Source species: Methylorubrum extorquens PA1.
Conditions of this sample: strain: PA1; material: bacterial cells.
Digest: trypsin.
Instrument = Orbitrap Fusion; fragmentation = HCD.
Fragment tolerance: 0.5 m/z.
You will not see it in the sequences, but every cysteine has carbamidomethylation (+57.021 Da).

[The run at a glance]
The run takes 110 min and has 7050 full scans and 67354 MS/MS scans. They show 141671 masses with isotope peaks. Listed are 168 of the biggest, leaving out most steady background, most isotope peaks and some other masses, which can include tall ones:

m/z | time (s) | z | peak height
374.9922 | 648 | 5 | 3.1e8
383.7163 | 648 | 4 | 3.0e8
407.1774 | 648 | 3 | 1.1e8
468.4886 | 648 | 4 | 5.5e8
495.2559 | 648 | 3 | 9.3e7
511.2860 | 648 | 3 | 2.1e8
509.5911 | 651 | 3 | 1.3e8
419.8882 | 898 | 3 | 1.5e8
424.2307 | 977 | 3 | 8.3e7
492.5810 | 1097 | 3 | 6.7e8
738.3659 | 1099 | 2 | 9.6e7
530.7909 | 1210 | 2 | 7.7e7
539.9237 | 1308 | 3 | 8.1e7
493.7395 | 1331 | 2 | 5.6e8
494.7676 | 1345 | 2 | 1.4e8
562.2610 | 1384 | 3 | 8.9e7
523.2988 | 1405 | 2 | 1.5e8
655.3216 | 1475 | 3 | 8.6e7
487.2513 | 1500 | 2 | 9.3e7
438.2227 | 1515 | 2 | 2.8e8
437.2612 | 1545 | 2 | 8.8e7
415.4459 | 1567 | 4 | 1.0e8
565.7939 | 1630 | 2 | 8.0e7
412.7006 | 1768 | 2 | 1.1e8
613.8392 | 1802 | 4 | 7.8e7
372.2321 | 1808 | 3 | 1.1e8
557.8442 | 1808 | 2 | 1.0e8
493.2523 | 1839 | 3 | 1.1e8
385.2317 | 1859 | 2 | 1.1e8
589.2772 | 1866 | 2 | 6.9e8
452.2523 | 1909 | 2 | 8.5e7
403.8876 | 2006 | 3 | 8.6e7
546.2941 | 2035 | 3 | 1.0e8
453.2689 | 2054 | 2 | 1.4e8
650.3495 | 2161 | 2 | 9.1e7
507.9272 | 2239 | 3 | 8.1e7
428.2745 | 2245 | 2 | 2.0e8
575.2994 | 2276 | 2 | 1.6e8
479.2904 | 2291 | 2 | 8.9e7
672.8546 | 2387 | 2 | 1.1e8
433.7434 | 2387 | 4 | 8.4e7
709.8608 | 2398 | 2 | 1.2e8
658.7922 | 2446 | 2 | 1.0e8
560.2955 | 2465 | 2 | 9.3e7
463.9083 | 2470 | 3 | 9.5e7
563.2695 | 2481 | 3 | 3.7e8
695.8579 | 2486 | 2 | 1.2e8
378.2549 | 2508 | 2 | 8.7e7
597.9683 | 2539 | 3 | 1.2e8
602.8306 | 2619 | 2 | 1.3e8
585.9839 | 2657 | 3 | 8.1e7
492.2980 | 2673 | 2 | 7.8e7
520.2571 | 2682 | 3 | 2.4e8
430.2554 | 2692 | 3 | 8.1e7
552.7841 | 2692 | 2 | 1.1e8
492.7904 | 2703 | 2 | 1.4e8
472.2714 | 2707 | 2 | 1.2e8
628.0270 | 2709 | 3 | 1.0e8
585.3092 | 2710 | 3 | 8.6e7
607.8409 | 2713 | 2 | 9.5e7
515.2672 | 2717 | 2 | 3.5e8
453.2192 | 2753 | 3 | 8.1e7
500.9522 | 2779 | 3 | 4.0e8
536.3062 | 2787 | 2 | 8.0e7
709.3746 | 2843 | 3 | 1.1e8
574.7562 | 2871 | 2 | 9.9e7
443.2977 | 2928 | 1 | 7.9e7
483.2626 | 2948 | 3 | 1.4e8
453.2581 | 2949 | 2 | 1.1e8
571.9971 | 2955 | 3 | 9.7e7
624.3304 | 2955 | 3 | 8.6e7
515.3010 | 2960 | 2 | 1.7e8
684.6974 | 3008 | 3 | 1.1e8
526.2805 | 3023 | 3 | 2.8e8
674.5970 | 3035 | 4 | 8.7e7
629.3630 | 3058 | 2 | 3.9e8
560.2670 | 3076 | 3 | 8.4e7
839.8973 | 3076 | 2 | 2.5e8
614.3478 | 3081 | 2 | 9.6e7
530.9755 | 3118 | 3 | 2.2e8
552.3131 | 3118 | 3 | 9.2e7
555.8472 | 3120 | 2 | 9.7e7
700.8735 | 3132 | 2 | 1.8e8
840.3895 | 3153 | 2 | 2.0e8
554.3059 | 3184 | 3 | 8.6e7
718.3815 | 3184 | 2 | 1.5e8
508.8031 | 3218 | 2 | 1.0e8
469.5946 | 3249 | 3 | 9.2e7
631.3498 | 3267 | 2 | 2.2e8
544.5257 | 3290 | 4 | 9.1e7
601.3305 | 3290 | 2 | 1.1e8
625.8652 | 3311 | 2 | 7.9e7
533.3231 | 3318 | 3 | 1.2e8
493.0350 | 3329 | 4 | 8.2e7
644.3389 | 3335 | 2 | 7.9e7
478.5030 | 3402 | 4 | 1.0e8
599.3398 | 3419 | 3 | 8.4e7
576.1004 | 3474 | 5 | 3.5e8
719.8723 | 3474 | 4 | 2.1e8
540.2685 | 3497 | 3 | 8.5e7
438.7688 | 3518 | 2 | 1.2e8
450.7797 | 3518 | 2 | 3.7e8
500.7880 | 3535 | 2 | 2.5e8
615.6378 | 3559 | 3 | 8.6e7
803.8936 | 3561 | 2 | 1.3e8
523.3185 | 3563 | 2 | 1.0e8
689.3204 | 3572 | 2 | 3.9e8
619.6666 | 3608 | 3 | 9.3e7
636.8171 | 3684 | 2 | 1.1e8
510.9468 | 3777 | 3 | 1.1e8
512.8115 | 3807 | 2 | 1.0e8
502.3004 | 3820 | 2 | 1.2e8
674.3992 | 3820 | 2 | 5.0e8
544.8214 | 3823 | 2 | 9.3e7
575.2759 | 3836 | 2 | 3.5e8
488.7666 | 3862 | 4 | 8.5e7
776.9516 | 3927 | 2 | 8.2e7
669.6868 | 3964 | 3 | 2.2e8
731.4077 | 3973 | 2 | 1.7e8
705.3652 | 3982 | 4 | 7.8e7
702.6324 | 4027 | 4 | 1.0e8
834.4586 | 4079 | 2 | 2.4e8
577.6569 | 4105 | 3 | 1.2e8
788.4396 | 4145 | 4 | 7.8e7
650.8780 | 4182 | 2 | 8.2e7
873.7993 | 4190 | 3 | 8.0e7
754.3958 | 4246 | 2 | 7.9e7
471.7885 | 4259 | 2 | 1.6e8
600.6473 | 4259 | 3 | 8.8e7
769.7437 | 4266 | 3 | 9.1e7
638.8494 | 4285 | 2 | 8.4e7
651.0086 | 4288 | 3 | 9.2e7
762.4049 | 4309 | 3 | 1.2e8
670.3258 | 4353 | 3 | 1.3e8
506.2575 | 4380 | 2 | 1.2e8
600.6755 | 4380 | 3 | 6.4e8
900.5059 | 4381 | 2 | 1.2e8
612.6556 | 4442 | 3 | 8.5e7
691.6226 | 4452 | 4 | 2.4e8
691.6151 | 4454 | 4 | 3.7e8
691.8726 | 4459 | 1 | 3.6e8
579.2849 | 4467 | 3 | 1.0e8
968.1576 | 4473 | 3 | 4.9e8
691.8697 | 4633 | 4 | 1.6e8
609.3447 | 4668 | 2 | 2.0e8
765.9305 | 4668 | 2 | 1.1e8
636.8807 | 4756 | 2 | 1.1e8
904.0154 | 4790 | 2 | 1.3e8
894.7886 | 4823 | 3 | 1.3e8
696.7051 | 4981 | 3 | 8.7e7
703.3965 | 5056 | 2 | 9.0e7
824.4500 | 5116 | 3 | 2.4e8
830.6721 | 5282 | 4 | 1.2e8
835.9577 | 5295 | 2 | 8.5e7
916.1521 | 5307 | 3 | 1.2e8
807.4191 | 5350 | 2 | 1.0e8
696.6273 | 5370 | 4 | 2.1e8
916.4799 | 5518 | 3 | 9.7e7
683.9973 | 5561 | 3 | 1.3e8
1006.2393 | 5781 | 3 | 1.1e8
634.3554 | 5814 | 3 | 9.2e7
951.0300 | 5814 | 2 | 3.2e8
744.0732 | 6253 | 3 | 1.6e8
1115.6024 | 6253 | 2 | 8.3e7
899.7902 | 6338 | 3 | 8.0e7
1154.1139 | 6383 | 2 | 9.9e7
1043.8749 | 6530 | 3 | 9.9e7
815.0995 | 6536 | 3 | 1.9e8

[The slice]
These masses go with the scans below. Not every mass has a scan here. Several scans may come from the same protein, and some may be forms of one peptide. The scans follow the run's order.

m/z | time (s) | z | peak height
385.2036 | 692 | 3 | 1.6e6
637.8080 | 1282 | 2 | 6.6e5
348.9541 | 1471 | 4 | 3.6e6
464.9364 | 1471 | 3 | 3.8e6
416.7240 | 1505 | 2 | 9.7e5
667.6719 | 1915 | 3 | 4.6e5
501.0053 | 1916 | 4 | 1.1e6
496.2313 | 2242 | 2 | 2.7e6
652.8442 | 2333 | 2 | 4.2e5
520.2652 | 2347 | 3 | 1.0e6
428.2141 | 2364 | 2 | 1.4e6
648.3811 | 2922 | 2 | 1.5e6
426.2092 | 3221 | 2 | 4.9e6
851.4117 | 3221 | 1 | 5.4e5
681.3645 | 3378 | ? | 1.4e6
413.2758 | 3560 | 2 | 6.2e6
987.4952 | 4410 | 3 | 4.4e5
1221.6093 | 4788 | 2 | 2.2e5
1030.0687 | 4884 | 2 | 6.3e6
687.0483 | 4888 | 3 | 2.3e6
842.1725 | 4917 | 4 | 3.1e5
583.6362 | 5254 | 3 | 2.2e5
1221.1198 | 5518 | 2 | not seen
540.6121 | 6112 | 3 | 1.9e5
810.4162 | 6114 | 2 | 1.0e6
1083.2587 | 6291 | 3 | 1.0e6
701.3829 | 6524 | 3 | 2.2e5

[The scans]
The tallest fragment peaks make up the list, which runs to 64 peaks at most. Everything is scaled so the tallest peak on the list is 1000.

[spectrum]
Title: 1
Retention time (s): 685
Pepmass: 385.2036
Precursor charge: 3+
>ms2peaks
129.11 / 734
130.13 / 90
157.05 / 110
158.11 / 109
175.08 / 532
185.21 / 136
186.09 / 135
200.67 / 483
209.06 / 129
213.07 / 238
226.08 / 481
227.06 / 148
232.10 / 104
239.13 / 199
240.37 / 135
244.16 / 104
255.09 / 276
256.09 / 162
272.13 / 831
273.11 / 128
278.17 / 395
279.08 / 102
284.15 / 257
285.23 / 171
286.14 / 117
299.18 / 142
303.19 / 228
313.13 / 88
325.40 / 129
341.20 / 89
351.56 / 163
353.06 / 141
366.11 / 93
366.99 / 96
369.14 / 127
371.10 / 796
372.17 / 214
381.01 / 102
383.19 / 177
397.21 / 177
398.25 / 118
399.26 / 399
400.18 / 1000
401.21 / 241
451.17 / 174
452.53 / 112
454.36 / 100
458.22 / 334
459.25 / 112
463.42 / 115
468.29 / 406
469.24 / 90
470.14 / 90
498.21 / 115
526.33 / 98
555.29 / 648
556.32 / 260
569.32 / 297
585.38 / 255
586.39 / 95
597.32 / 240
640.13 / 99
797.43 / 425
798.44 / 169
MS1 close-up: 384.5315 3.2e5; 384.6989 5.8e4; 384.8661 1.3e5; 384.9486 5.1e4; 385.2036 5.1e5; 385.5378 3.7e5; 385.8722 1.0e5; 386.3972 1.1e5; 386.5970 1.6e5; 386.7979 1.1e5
Peak annotations:
175.08 y1 +R
303.19 y2 +Q
400.18 y3 +P
200.67 y3²⁺
585.38 y5 +AN
797.43 y7 +PD
399.26 y7²⁺
463.42 y8²⁺ +K
569.32 b5
383.19 y3-NH3
454.36 b4 or y8-H2O²⁺
401.21 y3 iso1
586.39 y5 iso1
798.44 y7 iso1
First choice: IDKPDANPQR, probability 99%
Source protein: Translation initiation factor IF-2 (infB, B7KQJ8, Methylorubrum extorquens)

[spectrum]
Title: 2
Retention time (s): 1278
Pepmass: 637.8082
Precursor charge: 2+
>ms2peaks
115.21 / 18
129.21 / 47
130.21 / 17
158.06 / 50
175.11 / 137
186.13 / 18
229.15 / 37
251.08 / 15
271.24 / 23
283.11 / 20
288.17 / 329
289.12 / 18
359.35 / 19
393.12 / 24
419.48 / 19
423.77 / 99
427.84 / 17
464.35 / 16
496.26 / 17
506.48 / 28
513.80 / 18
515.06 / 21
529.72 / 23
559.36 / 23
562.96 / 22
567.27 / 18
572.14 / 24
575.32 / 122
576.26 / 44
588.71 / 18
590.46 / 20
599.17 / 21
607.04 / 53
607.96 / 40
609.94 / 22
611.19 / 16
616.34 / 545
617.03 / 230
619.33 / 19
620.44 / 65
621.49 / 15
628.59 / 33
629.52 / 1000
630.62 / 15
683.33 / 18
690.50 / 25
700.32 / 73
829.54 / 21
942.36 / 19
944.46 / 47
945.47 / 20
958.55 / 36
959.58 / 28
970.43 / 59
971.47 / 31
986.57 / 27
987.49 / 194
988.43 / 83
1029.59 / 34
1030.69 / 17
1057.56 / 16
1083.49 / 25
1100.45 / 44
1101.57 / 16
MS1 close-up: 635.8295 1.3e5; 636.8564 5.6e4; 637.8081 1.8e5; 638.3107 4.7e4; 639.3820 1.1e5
Peak annotations:
175.11 y1 +R
288.17 y2 +I
575.32 y5 +GTE
423.77 y7²⁺ +RD
559.36 y10²⁺ +AAE
229.15 b2 +[Carbamyl]-NA
700.32 b6
987.49 b9 +GTE
271.24 y2-NH3
958.55 y8-NH3
1029.59 y9-NH3
283.11 b3-NH3
970.43 b9-NH3
1083.49 b10-NH3
576.26 y5 iso1
959.58 y8-NH3 iso1
971.47 b9-NH3 iso1
988.43 b9 iso1
1030.69 y9-NH3 iso1
First choice: [Carbamyl]-NAAERDGTEIR, probability 85%
Source protein: Translation initiation factor IF-2 (infB, B7KQJ8, Methylorubrum extorquens)

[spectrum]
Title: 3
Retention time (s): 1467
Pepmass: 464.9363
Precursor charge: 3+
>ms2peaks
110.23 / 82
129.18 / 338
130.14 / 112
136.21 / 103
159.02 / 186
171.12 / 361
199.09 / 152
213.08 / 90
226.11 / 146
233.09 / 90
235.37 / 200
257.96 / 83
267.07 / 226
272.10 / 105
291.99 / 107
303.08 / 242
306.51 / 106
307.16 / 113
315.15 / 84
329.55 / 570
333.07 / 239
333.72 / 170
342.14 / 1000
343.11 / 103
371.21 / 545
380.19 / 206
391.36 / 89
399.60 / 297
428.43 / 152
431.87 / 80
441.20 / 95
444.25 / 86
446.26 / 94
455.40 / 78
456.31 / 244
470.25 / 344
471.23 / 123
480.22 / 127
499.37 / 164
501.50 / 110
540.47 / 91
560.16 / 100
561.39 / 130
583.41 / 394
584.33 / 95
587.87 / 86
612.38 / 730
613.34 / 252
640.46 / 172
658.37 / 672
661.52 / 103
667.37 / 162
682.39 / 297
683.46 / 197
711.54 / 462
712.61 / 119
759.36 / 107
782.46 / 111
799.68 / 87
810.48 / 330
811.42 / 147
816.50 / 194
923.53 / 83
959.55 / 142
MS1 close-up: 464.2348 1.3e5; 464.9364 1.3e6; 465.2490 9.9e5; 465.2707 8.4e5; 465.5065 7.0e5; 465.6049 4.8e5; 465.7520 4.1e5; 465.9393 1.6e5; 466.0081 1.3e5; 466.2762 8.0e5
Peak annotations:
470.25 y4
583.41 y5 +I
682.39 y6 +V
342.14 y6²⁺
391.36 y7²⁺ +V
640.46 y11²⁺
612.38 b5
711.54 b6 +V
810.48 b7 +V
923.53 b8 +I
129.18 y1-H2O
315.15 y3-H2O
471.23 y4 iso1
584.33 y5 iso1
613.34 b5 iso1
712.61 b6 iso1
811.42 b7 iso1
First choice: LLRNDVVIHEGK, probability 99%
Source protein: Translation initiation factor IF-2 (infB, B7KQJ8, Methylorubrum extorquens)

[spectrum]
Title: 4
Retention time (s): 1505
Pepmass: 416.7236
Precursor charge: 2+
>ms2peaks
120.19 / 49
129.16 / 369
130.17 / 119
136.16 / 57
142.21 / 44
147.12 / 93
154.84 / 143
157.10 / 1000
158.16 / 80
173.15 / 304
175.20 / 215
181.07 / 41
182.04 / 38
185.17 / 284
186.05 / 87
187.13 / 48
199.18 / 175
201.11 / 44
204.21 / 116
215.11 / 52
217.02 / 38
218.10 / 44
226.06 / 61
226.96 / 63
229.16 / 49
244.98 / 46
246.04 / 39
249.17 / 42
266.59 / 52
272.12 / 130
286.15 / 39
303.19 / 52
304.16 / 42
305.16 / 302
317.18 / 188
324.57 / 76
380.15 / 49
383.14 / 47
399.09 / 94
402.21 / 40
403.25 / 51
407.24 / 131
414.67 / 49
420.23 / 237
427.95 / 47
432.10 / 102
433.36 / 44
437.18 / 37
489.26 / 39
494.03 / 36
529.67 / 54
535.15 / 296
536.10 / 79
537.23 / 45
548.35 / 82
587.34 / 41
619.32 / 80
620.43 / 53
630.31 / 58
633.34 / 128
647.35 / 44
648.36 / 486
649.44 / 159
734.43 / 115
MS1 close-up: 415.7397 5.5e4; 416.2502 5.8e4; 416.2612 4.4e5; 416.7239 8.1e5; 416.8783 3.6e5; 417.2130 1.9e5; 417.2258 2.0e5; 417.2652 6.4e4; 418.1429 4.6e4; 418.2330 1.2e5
Peak annotations:
147.12 y1 +K
204.21 y2 +G
305.16 y3 +T
420.23 y4 +D
535.15 y5 +D
648.36 y6 +I
185.17 b2 +AL
129.16 y1-H2O
402.21 y4-H2O
403.25 y4-NH3
630.31 y6-H2O
157.10 a2
536.10 y5 iso1
649.44 y6 iso1
First choice: ALIDDTGK, probability 98%
Source protein: Translation initiation factor IF-2 (infB, B7KQJ8, Methylorubrum extorquens)

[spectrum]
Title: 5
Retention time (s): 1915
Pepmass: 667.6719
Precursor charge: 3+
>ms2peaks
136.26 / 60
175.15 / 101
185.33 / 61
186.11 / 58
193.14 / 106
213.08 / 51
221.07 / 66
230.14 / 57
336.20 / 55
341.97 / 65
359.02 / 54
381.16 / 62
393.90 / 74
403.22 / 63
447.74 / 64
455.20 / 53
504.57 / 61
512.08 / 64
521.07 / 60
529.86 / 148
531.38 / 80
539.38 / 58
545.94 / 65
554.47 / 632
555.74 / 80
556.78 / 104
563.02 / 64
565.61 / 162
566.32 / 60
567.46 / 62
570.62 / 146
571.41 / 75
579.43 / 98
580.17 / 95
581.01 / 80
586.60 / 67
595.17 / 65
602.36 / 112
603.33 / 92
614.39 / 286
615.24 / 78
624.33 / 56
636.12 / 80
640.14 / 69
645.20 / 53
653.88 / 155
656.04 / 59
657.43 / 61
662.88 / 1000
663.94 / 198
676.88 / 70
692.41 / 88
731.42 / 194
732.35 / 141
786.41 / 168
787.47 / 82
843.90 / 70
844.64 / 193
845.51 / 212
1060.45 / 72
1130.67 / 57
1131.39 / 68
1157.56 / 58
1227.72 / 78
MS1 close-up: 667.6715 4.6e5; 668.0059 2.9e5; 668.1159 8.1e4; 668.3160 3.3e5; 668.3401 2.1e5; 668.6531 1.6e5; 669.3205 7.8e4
Peak annotations:
175.15 y1 +R
403.22 y3 +LD
531.38 y4 +Q
602.36 y5 +A
731.42 y6 +E
843.90 y15²⁺
529.86 b10²⁺
1157.56 b11 +V
579.43 b11²⁺
636.12 b12²⁺ +I
First choice: ANEKRDGEGTVIEAQLDR, probability 99%
Source protein: Translation initiation factor IF-2 (infB, B7KQJ8, Methylorubrum extorquens)

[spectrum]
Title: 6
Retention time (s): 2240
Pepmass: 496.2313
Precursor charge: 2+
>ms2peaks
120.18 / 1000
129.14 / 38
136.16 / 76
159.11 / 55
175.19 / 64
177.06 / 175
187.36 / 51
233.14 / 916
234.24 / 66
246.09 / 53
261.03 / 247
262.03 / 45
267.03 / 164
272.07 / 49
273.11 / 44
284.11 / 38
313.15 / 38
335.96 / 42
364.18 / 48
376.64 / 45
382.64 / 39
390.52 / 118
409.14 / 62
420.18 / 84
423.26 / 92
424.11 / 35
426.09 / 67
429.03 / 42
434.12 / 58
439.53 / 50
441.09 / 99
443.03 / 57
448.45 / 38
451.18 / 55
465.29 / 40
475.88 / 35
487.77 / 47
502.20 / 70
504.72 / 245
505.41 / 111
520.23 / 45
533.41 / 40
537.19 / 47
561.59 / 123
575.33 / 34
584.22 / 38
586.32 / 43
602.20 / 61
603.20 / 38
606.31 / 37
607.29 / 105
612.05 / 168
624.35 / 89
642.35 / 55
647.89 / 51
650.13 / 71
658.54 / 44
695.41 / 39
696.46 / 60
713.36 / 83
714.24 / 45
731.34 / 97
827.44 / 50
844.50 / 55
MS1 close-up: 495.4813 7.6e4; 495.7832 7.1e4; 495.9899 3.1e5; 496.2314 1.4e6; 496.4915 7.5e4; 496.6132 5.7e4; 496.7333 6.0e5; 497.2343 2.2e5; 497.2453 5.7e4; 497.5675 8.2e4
Peak annotations: no assignments
First choice: no reliable match

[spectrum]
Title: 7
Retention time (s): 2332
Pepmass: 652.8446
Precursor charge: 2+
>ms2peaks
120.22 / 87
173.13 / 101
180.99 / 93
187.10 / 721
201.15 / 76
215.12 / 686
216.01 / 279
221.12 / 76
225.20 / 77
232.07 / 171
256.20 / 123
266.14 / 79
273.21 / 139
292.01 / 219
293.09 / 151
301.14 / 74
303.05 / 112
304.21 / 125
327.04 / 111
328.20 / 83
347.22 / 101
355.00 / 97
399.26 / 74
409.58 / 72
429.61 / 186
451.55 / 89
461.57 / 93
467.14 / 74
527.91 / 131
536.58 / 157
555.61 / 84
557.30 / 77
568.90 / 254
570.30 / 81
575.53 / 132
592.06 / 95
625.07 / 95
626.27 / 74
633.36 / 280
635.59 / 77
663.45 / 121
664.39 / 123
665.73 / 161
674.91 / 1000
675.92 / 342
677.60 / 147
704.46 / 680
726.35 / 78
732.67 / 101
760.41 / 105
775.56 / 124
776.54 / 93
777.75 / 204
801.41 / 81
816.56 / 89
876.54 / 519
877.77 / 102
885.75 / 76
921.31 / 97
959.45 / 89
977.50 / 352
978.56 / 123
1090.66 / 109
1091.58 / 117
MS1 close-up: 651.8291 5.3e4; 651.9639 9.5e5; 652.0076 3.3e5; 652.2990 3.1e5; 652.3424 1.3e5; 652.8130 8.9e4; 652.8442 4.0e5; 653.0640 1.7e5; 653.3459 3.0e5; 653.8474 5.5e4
Peak annotations:
232.07 y2 +GR
347.22 y3 +D
633.36 y6 +TNA
704.46 y7 +A
775.56 y8 +A
876.54 y9 +T
977.50 y10 +T
1090.66 y11 +L
215.12 b2 +TL
959.45 y10-H2O
187.10 a2
978.56 y10 iso1
First choice: TLLTTAATNADGR, probability 99%
Source protein: 5-hydroxyisourate hydrolase (Mchl_2064, B7KWU4, Methylorubrum extorquens)

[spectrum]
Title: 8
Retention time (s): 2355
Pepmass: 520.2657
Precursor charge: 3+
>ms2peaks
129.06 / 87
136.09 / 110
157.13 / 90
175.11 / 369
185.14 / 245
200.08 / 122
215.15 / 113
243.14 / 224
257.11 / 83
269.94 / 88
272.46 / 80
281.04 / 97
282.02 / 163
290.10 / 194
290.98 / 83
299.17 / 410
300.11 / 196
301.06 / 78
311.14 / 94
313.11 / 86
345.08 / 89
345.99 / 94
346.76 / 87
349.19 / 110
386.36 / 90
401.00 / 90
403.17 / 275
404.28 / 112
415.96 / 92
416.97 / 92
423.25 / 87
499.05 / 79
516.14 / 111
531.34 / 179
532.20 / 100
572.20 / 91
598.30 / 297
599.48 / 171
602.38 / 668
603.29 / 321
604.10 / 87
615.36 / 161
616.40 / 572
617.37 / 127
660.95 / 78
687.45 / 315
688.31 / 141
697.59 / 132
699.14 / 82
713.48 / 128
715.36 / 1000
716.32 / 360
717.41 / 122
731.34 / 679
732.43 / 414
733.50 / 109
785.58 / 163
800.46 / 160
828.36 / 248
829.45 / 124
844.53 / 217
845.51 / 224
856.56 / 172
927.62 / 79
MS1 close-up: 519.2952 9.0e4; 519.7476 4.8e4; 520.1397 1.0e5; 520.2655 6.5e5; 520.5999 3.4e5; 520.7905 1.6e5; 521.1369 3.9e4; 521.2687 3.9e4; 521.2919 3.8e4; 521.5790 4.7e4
Relative to scan 5, this peptide measures about 442.22 Da lighter. Recurring here: that scan's y1, y3, y4, y5 and y6. Shifted by that mass: that scan's b11 to 715.36 (b7 here).
Peak annotations:
175.11 y1 +R
290.10 y2 +D
403.17 y3 +L
531.34 y4 +Q
602.38 y5 +A
731.34 y6 +E
844.53 y7 +I
715.36 b7
828.36 b8 +I
157.13 y1-H2O
311.14 b3-H2O
598.30 b6-H2O
129.06 a1
603.29 y5 iso1
716.32 b7 iso1
732.43 y6 iso1
829.45 b8 iso1
First choice: RDGEGTVIEAQLDR, probability 99%
Source protein: Translation initiation factor IF-2 (infB, B7KQJ8, Methylorubrum extorquens)

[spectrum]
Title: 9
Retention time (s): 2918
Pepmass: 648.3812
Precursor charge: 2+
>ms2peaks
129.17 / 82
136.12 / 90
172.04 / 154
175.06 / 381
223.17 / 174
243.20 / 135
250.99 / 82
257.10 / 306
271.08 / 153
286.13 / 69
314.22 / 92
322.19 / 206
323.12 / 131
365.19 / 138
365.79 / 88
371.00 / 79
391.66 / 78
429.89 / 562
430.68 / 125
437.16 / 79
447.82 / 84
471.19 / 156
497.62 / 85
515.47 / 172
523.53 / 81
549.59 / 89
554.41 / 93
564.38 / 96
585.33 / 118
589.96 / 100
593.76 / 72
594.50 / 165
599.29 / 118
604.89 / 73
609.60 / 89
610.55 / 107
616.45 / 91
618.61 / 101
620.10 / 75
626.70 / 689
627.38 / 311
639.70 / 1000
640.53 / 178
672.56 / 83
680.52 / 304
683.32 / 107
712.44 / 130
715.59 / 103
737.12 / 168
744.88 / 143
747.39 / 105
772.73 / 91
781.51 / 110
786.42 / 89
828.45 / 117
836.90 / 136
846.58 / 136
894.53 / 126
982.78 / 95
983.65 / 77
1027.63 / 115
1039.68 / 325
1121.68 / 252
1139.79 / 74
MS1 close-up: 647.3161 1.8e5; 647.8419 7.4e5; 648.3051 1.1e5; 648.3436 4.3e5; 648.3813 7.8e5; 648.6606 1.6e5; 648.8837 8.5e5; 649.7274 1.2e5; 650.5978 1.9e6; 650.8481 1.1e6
Peak annotations:
175.06 y1 +R
515.47 y4 +LVQ
715.59 y6 +TV
786.42 y7 +A
982.78 y9 +PV
1039.68 y10 +G
257.10 b2 +[Carbamyl]-GR
314.22 b3 +G
781.51 b8
894.53 b9 +L
1121.68 b11 +VQ
564.38 b6-NH3
639.70 prec-H2O²⁺
First choice: [Carbamyl]-GRGPVATVLVQR, probability 70%
Source protein: Translation initiation factor IF-2 (infB, B7KQJ8, Methylorubrum extorquens), if the peptide is right

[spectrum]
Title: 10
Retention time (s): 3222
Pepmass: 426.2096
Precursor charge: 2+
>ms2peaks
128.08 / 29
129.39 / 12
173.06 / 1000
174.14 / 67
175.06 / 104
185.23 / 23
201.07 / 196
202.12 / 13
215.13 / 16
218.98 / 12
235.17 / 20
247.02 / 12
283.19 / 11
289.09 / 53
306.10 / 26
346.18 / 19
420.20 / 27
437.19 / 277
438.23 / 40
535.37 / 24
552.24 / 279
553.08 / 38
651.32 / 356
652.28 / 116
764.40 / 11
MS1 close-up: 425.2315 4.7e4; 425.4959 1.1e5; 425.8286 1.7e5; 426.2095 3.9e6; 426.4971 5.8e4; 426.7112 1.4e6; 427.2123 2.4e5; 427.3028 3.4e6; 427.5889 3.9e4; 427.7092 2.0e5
Peak annotations:
175.06 y1 +R
306.10 y2 +M
437.19 y3 +M
552.24 y4 +D
651.32 y5 +V
201.07 b2 +SL
289.09 y2-NH3
420.20 y3-NH3
173.06 a2
438.23 y3 iso1
553.08 y4 iso1
652.28 y5 iso1
First choice: SLVDMMR, probability 99%
Source protein: Translation initiation factor IF-2 (infB, B7KQJ8, Methylorubrum extorquens)

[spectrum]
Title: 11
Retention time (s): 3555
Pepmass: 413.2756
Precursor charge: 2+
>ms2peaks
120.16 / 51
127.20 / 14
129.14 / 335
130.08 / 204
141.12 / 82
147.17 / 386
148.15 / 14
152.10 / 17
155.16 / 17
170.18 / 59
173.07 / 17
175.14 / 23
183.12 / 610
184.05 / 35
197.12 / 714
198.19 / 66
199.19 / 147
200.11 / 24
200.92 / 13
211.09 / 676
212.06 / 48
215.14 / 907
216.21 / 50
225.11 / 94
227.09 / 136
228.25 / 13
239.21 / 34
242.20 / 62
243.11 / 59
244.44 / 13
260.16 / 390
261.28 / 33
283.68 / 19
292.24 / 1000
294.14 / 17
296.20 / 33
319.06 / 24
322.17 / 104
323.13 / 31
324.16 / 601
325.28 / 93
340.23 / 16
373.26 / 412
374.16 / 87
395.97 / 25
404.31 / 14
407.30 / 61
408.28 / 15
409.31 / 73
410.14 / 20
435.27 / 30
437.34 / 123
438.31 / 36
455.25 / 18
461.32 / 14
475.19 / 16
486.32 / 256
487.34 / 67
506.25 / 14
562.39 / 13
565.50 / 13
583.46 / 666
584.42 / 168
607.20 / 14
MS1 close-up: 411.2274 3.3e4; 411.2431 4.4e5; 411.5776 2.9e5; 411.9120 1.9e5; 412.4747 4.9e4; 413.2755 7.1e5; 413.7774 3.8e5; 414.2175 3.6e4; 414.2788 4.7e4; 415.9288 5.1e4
Peak annotations:
147.17 y1 +K
260.16 y2 +I
373.26 y3 +I
486.32 y4 +I
583.46 y5 +P
292.24 y5²⁺
129.14 y1-H2O
242.20 y2-H2O
225.11 b2-H2O
322.17 b3-H2O
435.27 b4-H2O
215.14 a2
374.16 y3 iso1
487.34 y4 iso1
584.42 y5 iso1
First choice: ELPIIIK, probability 99%
Source protein: Translation initiation factor IF-2 (infB, B7KQJ8, Methylorubrum extorquens)

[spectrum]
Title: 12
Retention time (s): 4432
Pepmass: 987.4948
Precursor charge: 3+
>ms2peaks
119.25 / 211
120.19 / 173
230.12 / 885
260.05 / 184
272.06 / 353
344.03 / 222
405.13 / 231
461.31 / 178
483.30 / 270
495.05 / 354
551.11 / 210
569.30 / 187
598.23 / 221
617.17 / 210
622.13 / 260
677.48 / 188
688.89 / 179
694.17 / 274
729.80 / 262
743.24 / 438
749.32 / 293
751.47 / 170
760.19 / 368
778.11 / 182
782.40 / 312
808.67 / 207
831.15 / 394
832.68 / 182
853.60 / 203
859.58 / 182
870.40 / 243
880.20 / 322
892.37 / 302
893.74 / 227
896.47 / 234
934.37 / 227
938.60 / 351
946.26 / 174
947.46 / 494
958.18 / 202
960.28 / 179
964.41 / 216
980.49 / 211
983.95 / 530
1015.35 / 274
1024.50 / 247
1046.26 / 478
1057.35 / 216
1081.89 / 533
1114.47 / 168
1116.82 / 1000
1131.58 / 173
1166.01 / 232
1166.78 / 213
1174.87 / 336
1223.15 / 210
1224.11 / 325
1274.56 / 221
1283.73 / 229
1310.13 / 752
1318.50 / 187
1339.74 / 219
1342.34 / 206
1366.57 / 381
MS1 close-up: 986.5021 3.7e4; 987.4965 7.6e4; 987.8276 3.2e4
Peak annotations: no assignments
First choice: no confident match

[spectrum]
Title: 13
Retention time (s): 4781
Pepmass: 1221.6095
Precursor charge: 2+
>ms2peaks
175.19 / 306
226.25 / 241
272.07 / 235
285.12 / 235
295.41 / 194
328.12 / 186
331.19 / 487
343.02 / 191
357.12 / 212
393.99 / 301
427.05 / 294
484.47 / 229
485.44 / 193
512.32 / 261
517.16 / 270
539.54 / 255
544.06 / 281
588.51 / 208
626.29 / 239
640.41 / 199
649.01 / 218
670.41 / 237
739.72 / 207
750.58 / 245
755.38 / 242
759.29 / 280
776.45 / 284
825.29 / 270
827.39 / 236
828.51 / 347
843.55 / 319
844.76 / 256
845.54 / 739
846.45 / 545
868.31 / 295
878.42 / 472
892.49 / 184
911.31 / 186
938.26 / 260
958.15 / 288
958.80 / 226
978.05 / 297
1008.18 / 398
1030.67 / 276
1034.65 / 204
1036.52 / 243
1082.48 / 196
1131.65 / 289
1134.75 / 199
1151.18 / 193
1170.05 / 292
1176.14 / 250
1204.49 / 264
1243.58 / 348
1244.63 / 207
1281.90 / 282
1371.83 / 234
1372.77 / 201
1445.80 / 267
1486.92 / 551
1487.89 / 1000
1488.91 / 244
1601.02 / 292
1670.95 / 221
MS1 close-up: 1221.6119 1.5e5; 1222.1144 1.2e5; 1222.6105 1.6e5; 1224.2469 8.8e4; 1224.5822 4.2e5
Peak annotations:
175.19 y1 +R
331.19 y3 +GV
1030.67 y10
1131.65 y11 +T
1486.92 y15
1670.95 y17 +AI
272.07 b3 +GDV
544.06 b6 +QGS
843.55 b9 +VEA
828.51 y8-H2O
626.29 b7-NH3
755.38 b8-NH3
825.29 b9-H2O
First choice: GDVQGSVEAINGALTALGN[Deamidated]DEVGVR, probability 45% / GDVQGSVEAIN[Deamidated]GALTALGNDEVGVR, probability 20%
Positional isomers that this scan does not fully resolve.
Source protein: Translation initiation factor IF-2 (infB, B7KQJ8, Methylorubrum extorquens), if the peptide is right

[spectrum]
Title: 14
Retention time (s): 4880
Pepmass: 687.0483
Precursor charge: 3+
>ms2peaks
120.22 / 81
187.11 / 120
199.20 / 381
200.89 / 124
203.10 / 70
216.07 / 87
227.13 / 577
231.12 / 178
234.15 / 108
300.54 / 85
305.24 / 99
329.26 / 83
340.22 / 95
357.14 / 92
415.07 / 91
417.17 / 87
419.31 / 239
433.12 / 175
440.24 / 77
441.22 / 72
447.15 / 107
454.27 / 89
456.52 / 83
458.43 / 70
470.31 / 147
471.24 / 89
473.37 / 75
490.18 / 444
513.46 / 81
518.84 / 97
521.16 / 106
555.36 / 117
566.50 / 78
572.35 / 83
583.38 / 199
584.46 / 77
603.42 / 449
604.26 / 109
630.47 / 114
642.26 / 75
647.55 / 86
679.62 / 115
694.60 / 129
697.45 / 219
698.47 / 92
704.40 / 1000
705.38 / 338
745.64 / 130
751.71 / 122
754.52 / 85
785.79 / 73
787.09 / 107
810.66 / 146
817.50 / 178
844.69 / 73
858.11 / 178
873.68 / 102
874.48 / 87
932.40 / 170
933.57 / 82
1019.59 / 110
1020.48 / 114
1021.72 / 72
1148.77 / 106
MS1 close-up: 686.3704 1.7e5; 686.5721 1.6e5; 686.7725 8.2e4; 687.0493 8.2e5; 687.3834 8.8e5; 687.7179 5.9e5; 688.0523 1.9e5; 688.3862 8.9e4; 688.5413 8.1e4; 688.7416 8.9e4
Peak annotations:
234.15 y2 +SK
305.24 y3 +A
419.31 y4 +N
490.18 y5 +A
603.42 y6 +L
704.40 y7 +T
817.50 y8 +I
932.40 y9 +D
1019.59 y10 +S
1148.77 y11 +E
227.13 b2 +IL
340.22 b3 +L
583.38 b6 +SGV
697.45 b8 +GG
810.66 b9 +I
456.52 b10²⁺ +T
521.16 b11²⁺ +E
785.79 b16²⁺
216.07 y2-H2O
473.37 y5-NH3
199.20 a2
555.36 b12-H2O²⁺ or a6
584.46 b6 iso1
604.26 y6 iso1
698.47 b8 iso1
705.38 y7 iso1
933.57 y9 iso1
First choice: ILLSGVGGITESDITLANASK, probability 99%
Source protein: Translation initiation factor IF-2 (infB, B7KQJ8, Methylorubrum extorquens)

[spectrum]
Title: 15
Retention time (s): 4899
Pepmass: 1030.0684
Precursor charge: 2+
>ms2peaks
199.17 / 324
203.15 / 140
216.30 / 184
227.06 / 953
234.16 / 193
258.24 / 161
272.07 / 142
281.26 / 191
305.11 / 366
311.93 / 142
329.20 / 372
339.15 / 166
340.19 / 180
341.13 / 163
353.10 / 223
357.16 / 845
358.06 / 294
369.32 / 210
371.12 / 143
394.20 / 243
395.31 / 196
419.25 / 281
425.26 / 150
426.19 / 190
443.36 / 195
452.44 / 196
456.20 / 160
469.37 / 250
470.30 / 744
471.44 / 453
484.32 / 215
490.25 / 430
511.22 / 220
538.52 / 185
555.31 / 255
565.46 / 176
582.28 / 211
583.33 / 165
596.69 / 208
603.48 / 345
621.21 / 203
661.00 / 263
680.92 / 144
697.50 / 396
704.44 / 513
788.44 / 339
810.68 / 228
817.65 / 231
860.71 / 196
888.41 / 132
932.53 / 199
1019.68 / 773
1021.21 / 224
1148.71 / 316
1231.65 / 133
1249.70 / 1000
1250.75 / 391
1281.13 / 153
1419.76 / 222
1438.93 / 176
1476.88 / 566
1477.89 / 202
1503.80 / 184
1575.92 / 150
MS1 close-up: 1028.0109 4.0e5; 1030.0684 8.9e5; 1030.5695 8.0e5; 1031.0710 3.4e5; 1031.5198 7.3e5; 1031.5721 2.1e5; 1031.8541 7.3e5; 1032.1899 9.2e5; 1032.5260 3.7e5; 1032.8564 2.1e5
Same neutral mass as scan 14, at another charge and at about the same time. Recurring here: scan 14's y4, y5, y6, y7, y8, y9, y10 and y11.
Peak annotations:
234.16 y2 +SK
305.11 y3 +A
419.25 y4 +N
490.25 y5 +A
603.48 y6 +L
704.44 y7 +T
817.65 y8 +I
932.53 y9 +D
1019.68 y10 +S
1148.71 y11 +E
1249.70 y12 +T
1419.76 y14 +GI
1476.88 y15 +G
1575.92 y16 +V
788.44 y16²⁺
860.71 y18²⁺ +SG
227.06 b2 +IL
340.19 b3 +L
484.32 b5 +SG
697.50 b8 +VGG
810.68 b9 +I
216.30 y2-H2O
1231.65 y12-H2O
565.46 b6-H2O
1438.93 b15-H2O
199.17 a2
555.31 a6
1021.21 prec-H2O²⁺
1250.75 y12 iso1
1477.89 y15 iso1
First choice: ILLSGVGGITESDITLANASK, probability 99%
Source protein: Translation initiation factor IF-2 (infB, B7KQJ8, Methylorubrum extorquens)

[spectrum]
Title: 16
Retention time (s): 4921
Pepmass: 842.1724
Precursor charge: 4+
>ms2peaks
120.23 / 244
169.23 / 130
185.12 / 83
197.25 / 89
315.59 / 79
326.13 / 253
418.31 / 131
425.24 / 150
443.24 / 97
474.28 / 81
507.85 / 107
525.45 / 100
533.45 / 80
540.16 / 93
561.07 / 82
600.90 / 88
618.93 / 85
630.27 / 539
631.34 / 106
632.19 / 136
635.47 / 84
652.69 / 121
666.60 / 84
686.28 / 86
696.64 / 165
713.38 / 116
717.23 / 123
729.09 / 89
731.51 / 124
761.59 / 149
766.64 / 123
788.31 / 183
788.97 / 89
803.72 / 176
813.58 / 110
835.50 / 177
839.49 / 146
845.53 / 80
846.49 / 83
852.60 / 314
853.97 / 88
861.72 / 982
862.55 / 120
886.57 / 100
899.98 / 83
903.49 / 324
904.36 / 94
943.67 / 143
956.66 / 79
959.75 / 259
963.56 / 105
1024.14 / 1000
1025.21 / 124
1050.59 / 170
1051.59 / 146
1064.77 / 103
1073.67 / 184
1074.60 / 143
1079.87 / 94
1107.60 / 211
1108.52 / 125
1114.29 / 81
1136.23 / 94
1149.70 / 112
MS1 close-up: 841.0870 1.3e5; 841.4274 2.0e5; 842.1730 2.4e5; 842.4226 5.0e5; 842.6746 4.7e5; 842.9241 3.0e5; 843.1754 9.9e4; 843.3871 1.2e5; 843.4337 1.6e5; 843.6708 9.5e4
Peak annotations:
418.31 y4
533.45 y5 +D
630.27 y6 +P
731.51 y7 +T
788.31 y8 +G
903.49 y9 +N[Deamidated]
1107.60 y11 +GF
185.12 b2 +AL
686.28 b7
861.72 b17²⁺
959.75 b19²⁺ +PV
1024.14 b20²⁺ +E
1073.67 b21²⁺ +V
713.38 y7-H2O
852.60 b17-H2O²⁺
1050.59 y10 or b10
1064.77 b21-H2O²⁺ or b32³⁺
1149.70 b23-H2O²⁺ or y23-H2O²⁺
120.23 imm(F)
631.34 y6 iso1
904.36 y9 iso1
1108.52 y11 iso1
First choice: ALIDDTGKHVPYAGPSVPVEVLGFN[Deamidated]GTPDAGDR, probability 90%
Source protein: Translation initiation factor IF-2 (infB, B7KQJ8, Methylorubrum extorquens)

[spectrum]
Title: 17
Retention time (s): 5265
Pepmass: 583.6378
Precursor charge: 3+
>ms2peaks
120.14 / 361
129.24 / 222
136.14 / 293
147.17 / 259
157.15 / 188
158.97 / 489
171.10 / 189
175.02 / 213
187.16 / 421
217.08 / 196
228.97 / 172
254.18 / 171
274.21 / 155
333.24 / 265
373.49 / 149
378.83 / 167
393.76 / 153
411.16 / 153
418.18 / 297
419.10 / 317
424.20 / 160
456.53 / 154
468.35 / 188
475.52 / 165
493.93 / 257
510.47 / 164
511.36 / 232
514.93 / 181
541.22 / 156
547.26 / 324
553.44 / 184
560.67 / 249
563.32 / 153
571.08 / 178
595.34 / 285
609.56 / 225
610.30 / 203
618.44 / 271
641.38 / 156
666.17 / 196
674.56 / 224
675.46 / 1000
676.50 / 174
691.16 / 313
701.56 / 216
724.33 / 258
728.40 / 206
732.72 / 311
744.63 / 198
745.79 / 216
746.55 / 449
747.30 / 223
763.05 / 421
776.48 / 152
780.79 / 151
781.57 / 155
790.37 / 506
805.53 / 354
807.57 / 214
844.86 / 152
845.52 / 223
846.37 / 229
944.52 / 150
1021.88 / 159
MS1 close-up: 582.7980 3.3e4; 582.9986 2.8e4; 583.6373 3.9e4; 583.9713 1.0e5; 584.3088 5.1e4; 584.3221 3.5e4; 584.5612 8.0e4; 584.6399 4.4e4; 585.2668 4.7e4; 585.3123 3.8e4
Peak annotations:
175.02 y1 +R
418.18 y3 +WG
547.26 y4 +E
274.21 y4²⁺
618.44 y5 +A
675.46 y6 +G
746.55 y7 +A
845.52 y8 +V
944.52 y9 +V
666.17 y13²⁺
846.37 y16²⁺ +TLF
419.10 b4
805.53 b8
157.15 y1-H2O
728.40 y7-H2O
254.18 b3-H2O
120.14 imm(F)
676.50 y6 iso1
First choice: GTLFTGDIVVAGAEWGR, probability 99%
Source protein: Translation initiation factor IF-2 (infB, B7KQJ8, Methylorubrum extorquens)

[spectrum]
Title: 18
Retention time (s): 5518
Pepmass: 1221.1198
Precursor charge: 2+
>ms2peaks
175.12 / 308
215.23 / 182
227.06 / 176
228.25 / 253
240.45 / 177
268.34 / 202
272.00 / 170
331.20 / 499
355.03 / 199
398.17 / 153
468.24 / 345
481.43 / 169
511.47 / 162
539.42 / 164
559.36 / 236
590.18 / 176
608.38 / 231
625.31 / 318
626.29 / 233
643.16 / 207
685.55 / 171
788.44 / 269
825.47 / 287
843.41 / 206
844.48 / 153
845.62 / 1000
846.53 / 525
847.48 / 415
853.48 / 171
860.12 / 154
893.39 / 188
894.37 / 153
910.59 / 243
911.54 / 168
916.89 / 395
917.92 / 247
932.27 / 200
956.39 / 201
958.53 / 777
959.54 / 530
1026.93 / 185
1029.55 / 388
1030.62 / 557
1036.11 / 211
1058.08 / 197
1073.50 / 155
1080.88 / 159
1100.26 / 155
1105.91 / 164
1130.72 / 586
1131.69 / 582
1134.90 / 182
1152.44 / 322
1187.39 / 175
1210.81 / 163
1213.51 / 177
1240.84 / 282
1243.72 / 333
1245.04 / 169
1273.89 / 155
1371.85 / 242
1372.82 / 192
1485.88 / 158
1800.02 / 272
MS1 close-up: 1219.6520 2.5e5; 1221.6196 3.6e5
Peak annotations:
175.12 y1 +R
331.20 y3 +GV
559.36 y5 +EV
788.44 y7 +ND
845.62 y8 +G
958.53 y9 +L
1029.55 y10 +A
1130.72 y11 +T
1243.72 y12 +L
1371.85 y14 +GA
1485.88 y15 +N
843.41 b9
956.39 b10 +I
625.31 b7-H2O
825.47 b9-H2O
846.53 y8 iso1
959.54 y9 iso1
1372.82 y14 iso1
First choice: GDVQGSVEAINGALTALGNDEVGVR, probability 99%
Source protein: Translation initiation factor IF-2 (infB, B7KQJ8, Methylorubrum extorquens)

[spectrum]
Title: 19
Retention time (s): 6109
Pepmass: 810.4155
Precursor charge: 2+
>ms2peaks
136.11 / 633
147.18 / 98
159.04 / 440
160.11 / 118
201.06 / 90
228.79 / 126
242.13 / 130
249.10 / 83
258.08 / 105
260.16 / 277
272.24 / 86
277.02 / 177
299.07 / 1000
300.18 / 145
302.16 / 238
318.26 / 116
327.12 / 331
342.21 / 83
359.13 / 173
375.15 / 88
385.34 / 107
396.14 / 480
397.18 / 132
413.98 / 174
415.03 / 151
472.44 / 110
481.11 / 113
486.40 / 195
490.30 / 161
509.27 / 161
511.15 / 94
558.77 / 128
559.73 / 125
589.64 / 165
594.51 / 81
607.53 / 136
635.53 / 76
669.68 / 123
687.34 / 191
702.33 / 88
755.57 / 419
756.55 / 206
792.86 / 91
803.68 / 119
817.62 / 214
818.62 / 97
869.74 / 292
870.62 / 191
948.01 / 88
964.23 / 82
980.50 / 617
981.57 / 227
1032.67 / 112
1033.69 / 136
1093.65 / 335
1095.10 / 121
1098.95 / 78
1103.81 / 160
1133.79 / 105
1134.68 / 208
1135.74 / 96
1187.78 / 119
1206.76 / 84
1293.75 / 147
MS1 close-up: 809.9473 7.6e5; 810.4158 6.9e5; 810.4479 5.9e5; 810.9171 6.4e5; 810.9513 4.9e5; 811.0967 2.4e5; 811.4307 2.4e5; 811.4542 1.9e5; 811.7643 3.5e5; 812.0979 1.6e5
Peak annotations:
147.18 y1 +K
260.16 y2 +I
375.15 y3 +D
490.30 y4 +D
702.33 y6 +LV
817.62 y7 +D
980.50 y8 +Y
1093.65 y9 +I
1206.76 y10 +I
1293.75 y11 +S
327.12 b2 +YY
413.98 b3 +S
242.13 y2-H2O
396.14 b3-H2O
509.27 b4-H2O
299.07 a2
397.18 b3-H2O iso1
818.62 y7 iso1
981.57 y8 iso1
First choice: YYSIIYDLVDDIK, probability 99%
Source protein: Translation initiation factor IF-2 (infB, B7KQJ8, Methylorubrum extorquens)

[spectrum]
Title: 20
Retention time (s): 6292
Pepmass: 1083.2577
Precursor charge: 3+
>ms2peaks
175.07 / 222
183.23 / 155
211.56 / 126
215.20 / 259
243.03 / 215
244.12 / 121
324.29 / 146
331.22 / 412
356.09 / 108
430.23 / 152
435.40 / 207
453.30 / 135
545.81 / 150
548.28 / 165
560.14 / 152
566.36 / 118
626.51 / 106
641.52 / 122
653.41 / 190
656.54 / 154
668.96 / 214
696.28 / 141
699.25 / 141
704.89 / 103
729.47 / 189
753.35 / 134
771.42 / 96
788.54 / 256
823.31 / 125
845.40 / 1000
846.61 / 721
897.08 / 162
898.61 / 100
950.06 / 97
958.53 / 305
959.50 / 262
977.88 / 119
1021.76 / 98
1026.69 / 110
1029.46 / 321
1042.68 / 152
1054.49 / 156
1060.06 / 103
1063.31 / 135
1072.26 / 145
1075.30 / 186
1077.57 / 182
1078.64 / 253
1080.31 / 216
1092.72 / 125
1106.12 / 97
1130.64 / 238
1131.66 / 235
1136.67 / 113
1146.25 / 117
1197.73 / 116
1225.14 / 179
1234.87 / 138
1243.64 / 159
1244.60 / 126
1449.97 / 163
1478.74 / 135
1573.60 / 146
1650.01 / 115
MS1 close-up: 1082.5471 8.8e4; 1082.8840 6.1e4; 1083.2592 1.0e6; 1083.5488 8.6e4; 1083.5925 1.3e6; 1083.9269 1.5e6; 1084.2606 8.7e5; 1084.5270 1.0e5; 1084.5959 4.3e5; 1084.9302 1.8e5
Against scan 18, this peptide measures about 806.53 Da heavier. Recurring here: scan 18's y1, y3, y8, y9, y10, y11 and y12. Moved by the same mass: that scan's b9 to 1650.01 (b16 here).
Peak annotations:
175.07 y1 +R
331.22 y3 +GV
430.23 y4 +V
845.40 y8
958.53 y9 +L
1029.46 y10 +A
1130.64 y11 +T
1243.64 y12 +L
1021.76 y21²⁺
243.03 b2 +EL
453.30 b4 +PI
566.36 b5 +I
1078.64 b10
1650.01 b16
1060.06 b21²⁺
548.28 b5-H2O
1136.67 b23-H2O²⁺
1478.74 b30-H2O²⁺
215.20 a2
1077.57 prec-H2O³⁺
1244.60 y12 iso1
First choice: ELPIIIKGDVQGSVEAINGALTALGNDEVGVR, probability 99%
Source protein: Translation initiation factor IF-2 (infB, B7KQJ8, Methylorubrum extorquens)

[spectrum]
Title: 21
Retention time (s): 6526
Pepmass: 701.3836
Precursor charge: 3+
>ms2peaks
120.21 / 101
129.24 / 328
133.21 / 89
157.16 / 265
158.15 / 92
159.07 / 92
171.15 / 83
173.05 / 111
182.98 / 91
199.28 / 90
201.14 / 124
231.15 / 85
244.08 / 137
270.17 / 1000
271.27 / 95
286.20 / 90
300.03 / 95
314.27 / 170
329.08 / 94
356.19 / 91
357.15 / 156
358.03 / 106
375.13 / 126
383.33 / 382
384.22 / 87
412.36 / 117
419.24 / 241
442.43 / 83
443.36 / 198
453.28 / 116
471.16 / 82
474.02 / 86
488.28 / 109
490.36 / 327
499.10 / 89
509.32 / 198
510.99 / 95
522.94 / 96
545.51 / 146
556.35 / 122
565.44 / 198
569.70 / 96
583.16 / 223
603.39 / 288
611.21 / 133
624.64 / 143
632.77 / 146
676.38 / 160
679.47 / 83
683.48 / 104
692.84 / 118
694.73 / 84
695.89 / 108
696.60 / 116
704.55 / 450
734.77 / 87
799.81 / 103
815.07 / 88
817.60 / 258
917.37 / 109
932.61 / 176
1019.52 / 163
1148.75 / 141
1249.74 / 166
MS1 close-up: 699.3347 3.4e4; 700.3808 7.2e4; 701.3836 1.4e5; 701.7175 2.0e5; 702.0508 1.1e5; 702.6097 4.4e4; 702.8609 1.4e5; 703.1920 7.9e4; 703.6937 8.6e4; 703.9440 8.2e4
Against scan 14, the neutral mass is about 43.01 Da heavier. Recurring here: scan 14's y4, y5, y6, y7, y8, y9, y10 and y11. Shifted by that mass: that scan's b2 to 270.17, b3 to 383.33.
Peak annotations:
419.24 y4
490.36 y5 +A
603.39 y6 +L
704.55 y7 +T
817.60 y8 +I
932.61 y9 +D
1019.52 y10 +S
1148.75 y11 +E
1249.74 y12 +T
917.37 y19²⁺
157.16 b1 +[Carbamyl]-I
270.17 b2 +L
383.33 b3 +L
683.48 b7
129.24 a1 or y1-H2O
384.22 b3 iso1
First choice: [Carbamyl]-ILLSGVGGITESDITLANASK, probability 90%
Source protein: Translation initiation factor IF-2 (infB, B7KQJ8, Methylorubrum extorquens)

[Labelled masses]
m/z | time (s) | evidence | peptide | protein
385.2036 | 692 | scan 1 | IDKPDANPQR | infB
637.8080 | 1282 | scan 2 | [Carbamyl]-NAAERDGTEIR | infB
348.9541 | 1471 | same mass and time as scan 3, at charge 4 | LLRNDVVIHEGK | infB
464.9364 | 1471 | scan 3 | LLRNDVVIHEGK | infB
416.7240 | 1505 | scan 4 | ALIDDTGK | infB
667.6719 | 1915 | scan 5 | ANEKRDGEGTVIEAQLDR | infB
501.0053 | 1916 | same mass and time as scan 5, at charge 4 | ANEKRDGEGTVIEAQLDR | infB
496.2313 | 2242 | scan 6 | unlabelled | -
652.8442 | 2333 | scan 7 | TLLTTAATNADGR | 5-hydroxyisourate hydrolase (B7KWU4)
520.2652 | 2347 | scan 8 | RDGEGTVIEAQLDR | infB
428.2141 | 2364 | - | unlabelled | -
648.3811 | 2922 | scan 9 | [Carbamyl]-GRGPVATVLVQR (uncertain) | infB, if the peptide is right
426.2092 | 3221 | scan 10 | SLVDMMR | infB
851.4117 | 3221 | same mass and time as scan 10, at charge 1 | SLVDMMR | infB
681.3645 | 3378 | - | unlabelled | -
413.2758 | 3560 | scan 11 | ELPIIIK | infB
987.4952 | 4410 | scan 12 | unlabelled | -
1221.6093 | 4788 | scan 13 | GDVQGSVEAINGALTALGN[Deamidated]DEVGVR (only a guess) | infB, if the peptide is right
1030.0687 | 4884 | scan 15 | ILLSGVGGITESDITLANASK | infB
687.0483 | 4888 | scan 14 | ILLSGVGGITESDITLANASK | infB
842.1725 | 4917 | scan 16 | ALIDDTGKHVPYAGPSVPVEVLGFN[Deamidated]GTPDAGDR | infB
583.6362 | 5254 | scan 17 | GTLFTGDIVVAGAEWGR | infB
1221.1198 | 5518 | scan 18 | GDVQGSVEAINGALTALGNDEVGVR | infB
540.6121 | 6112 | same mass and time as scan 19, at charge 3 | YYSIIYDLVDDIK | infB
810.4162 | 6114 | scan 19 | YYSIIYDLVDDIK | infB
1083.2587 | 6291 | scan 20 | ELPIIIKGDVQGSVEAINGALTALGNDEVGVR | infB
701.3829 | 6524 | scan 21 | [Carbamyl]-ILLSGVGGITESDITLANASK | infB

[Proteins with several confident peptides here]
- Scans 1, 2, 3, 4, 5, 8, 10, 11, 14, 15, 16, 17, 18, 19, 20 and 21: 14 peptides of Translation initiation factor IF-2 (infB, B7KQJ8, Methylorubrum extorquens). These scans cover residues 597-606, 656-673, 686-702, 705-737, 772-778, 788-840, 856-879 and 930-941 of its 989 residues. Scans 9 and 13 may belong here too.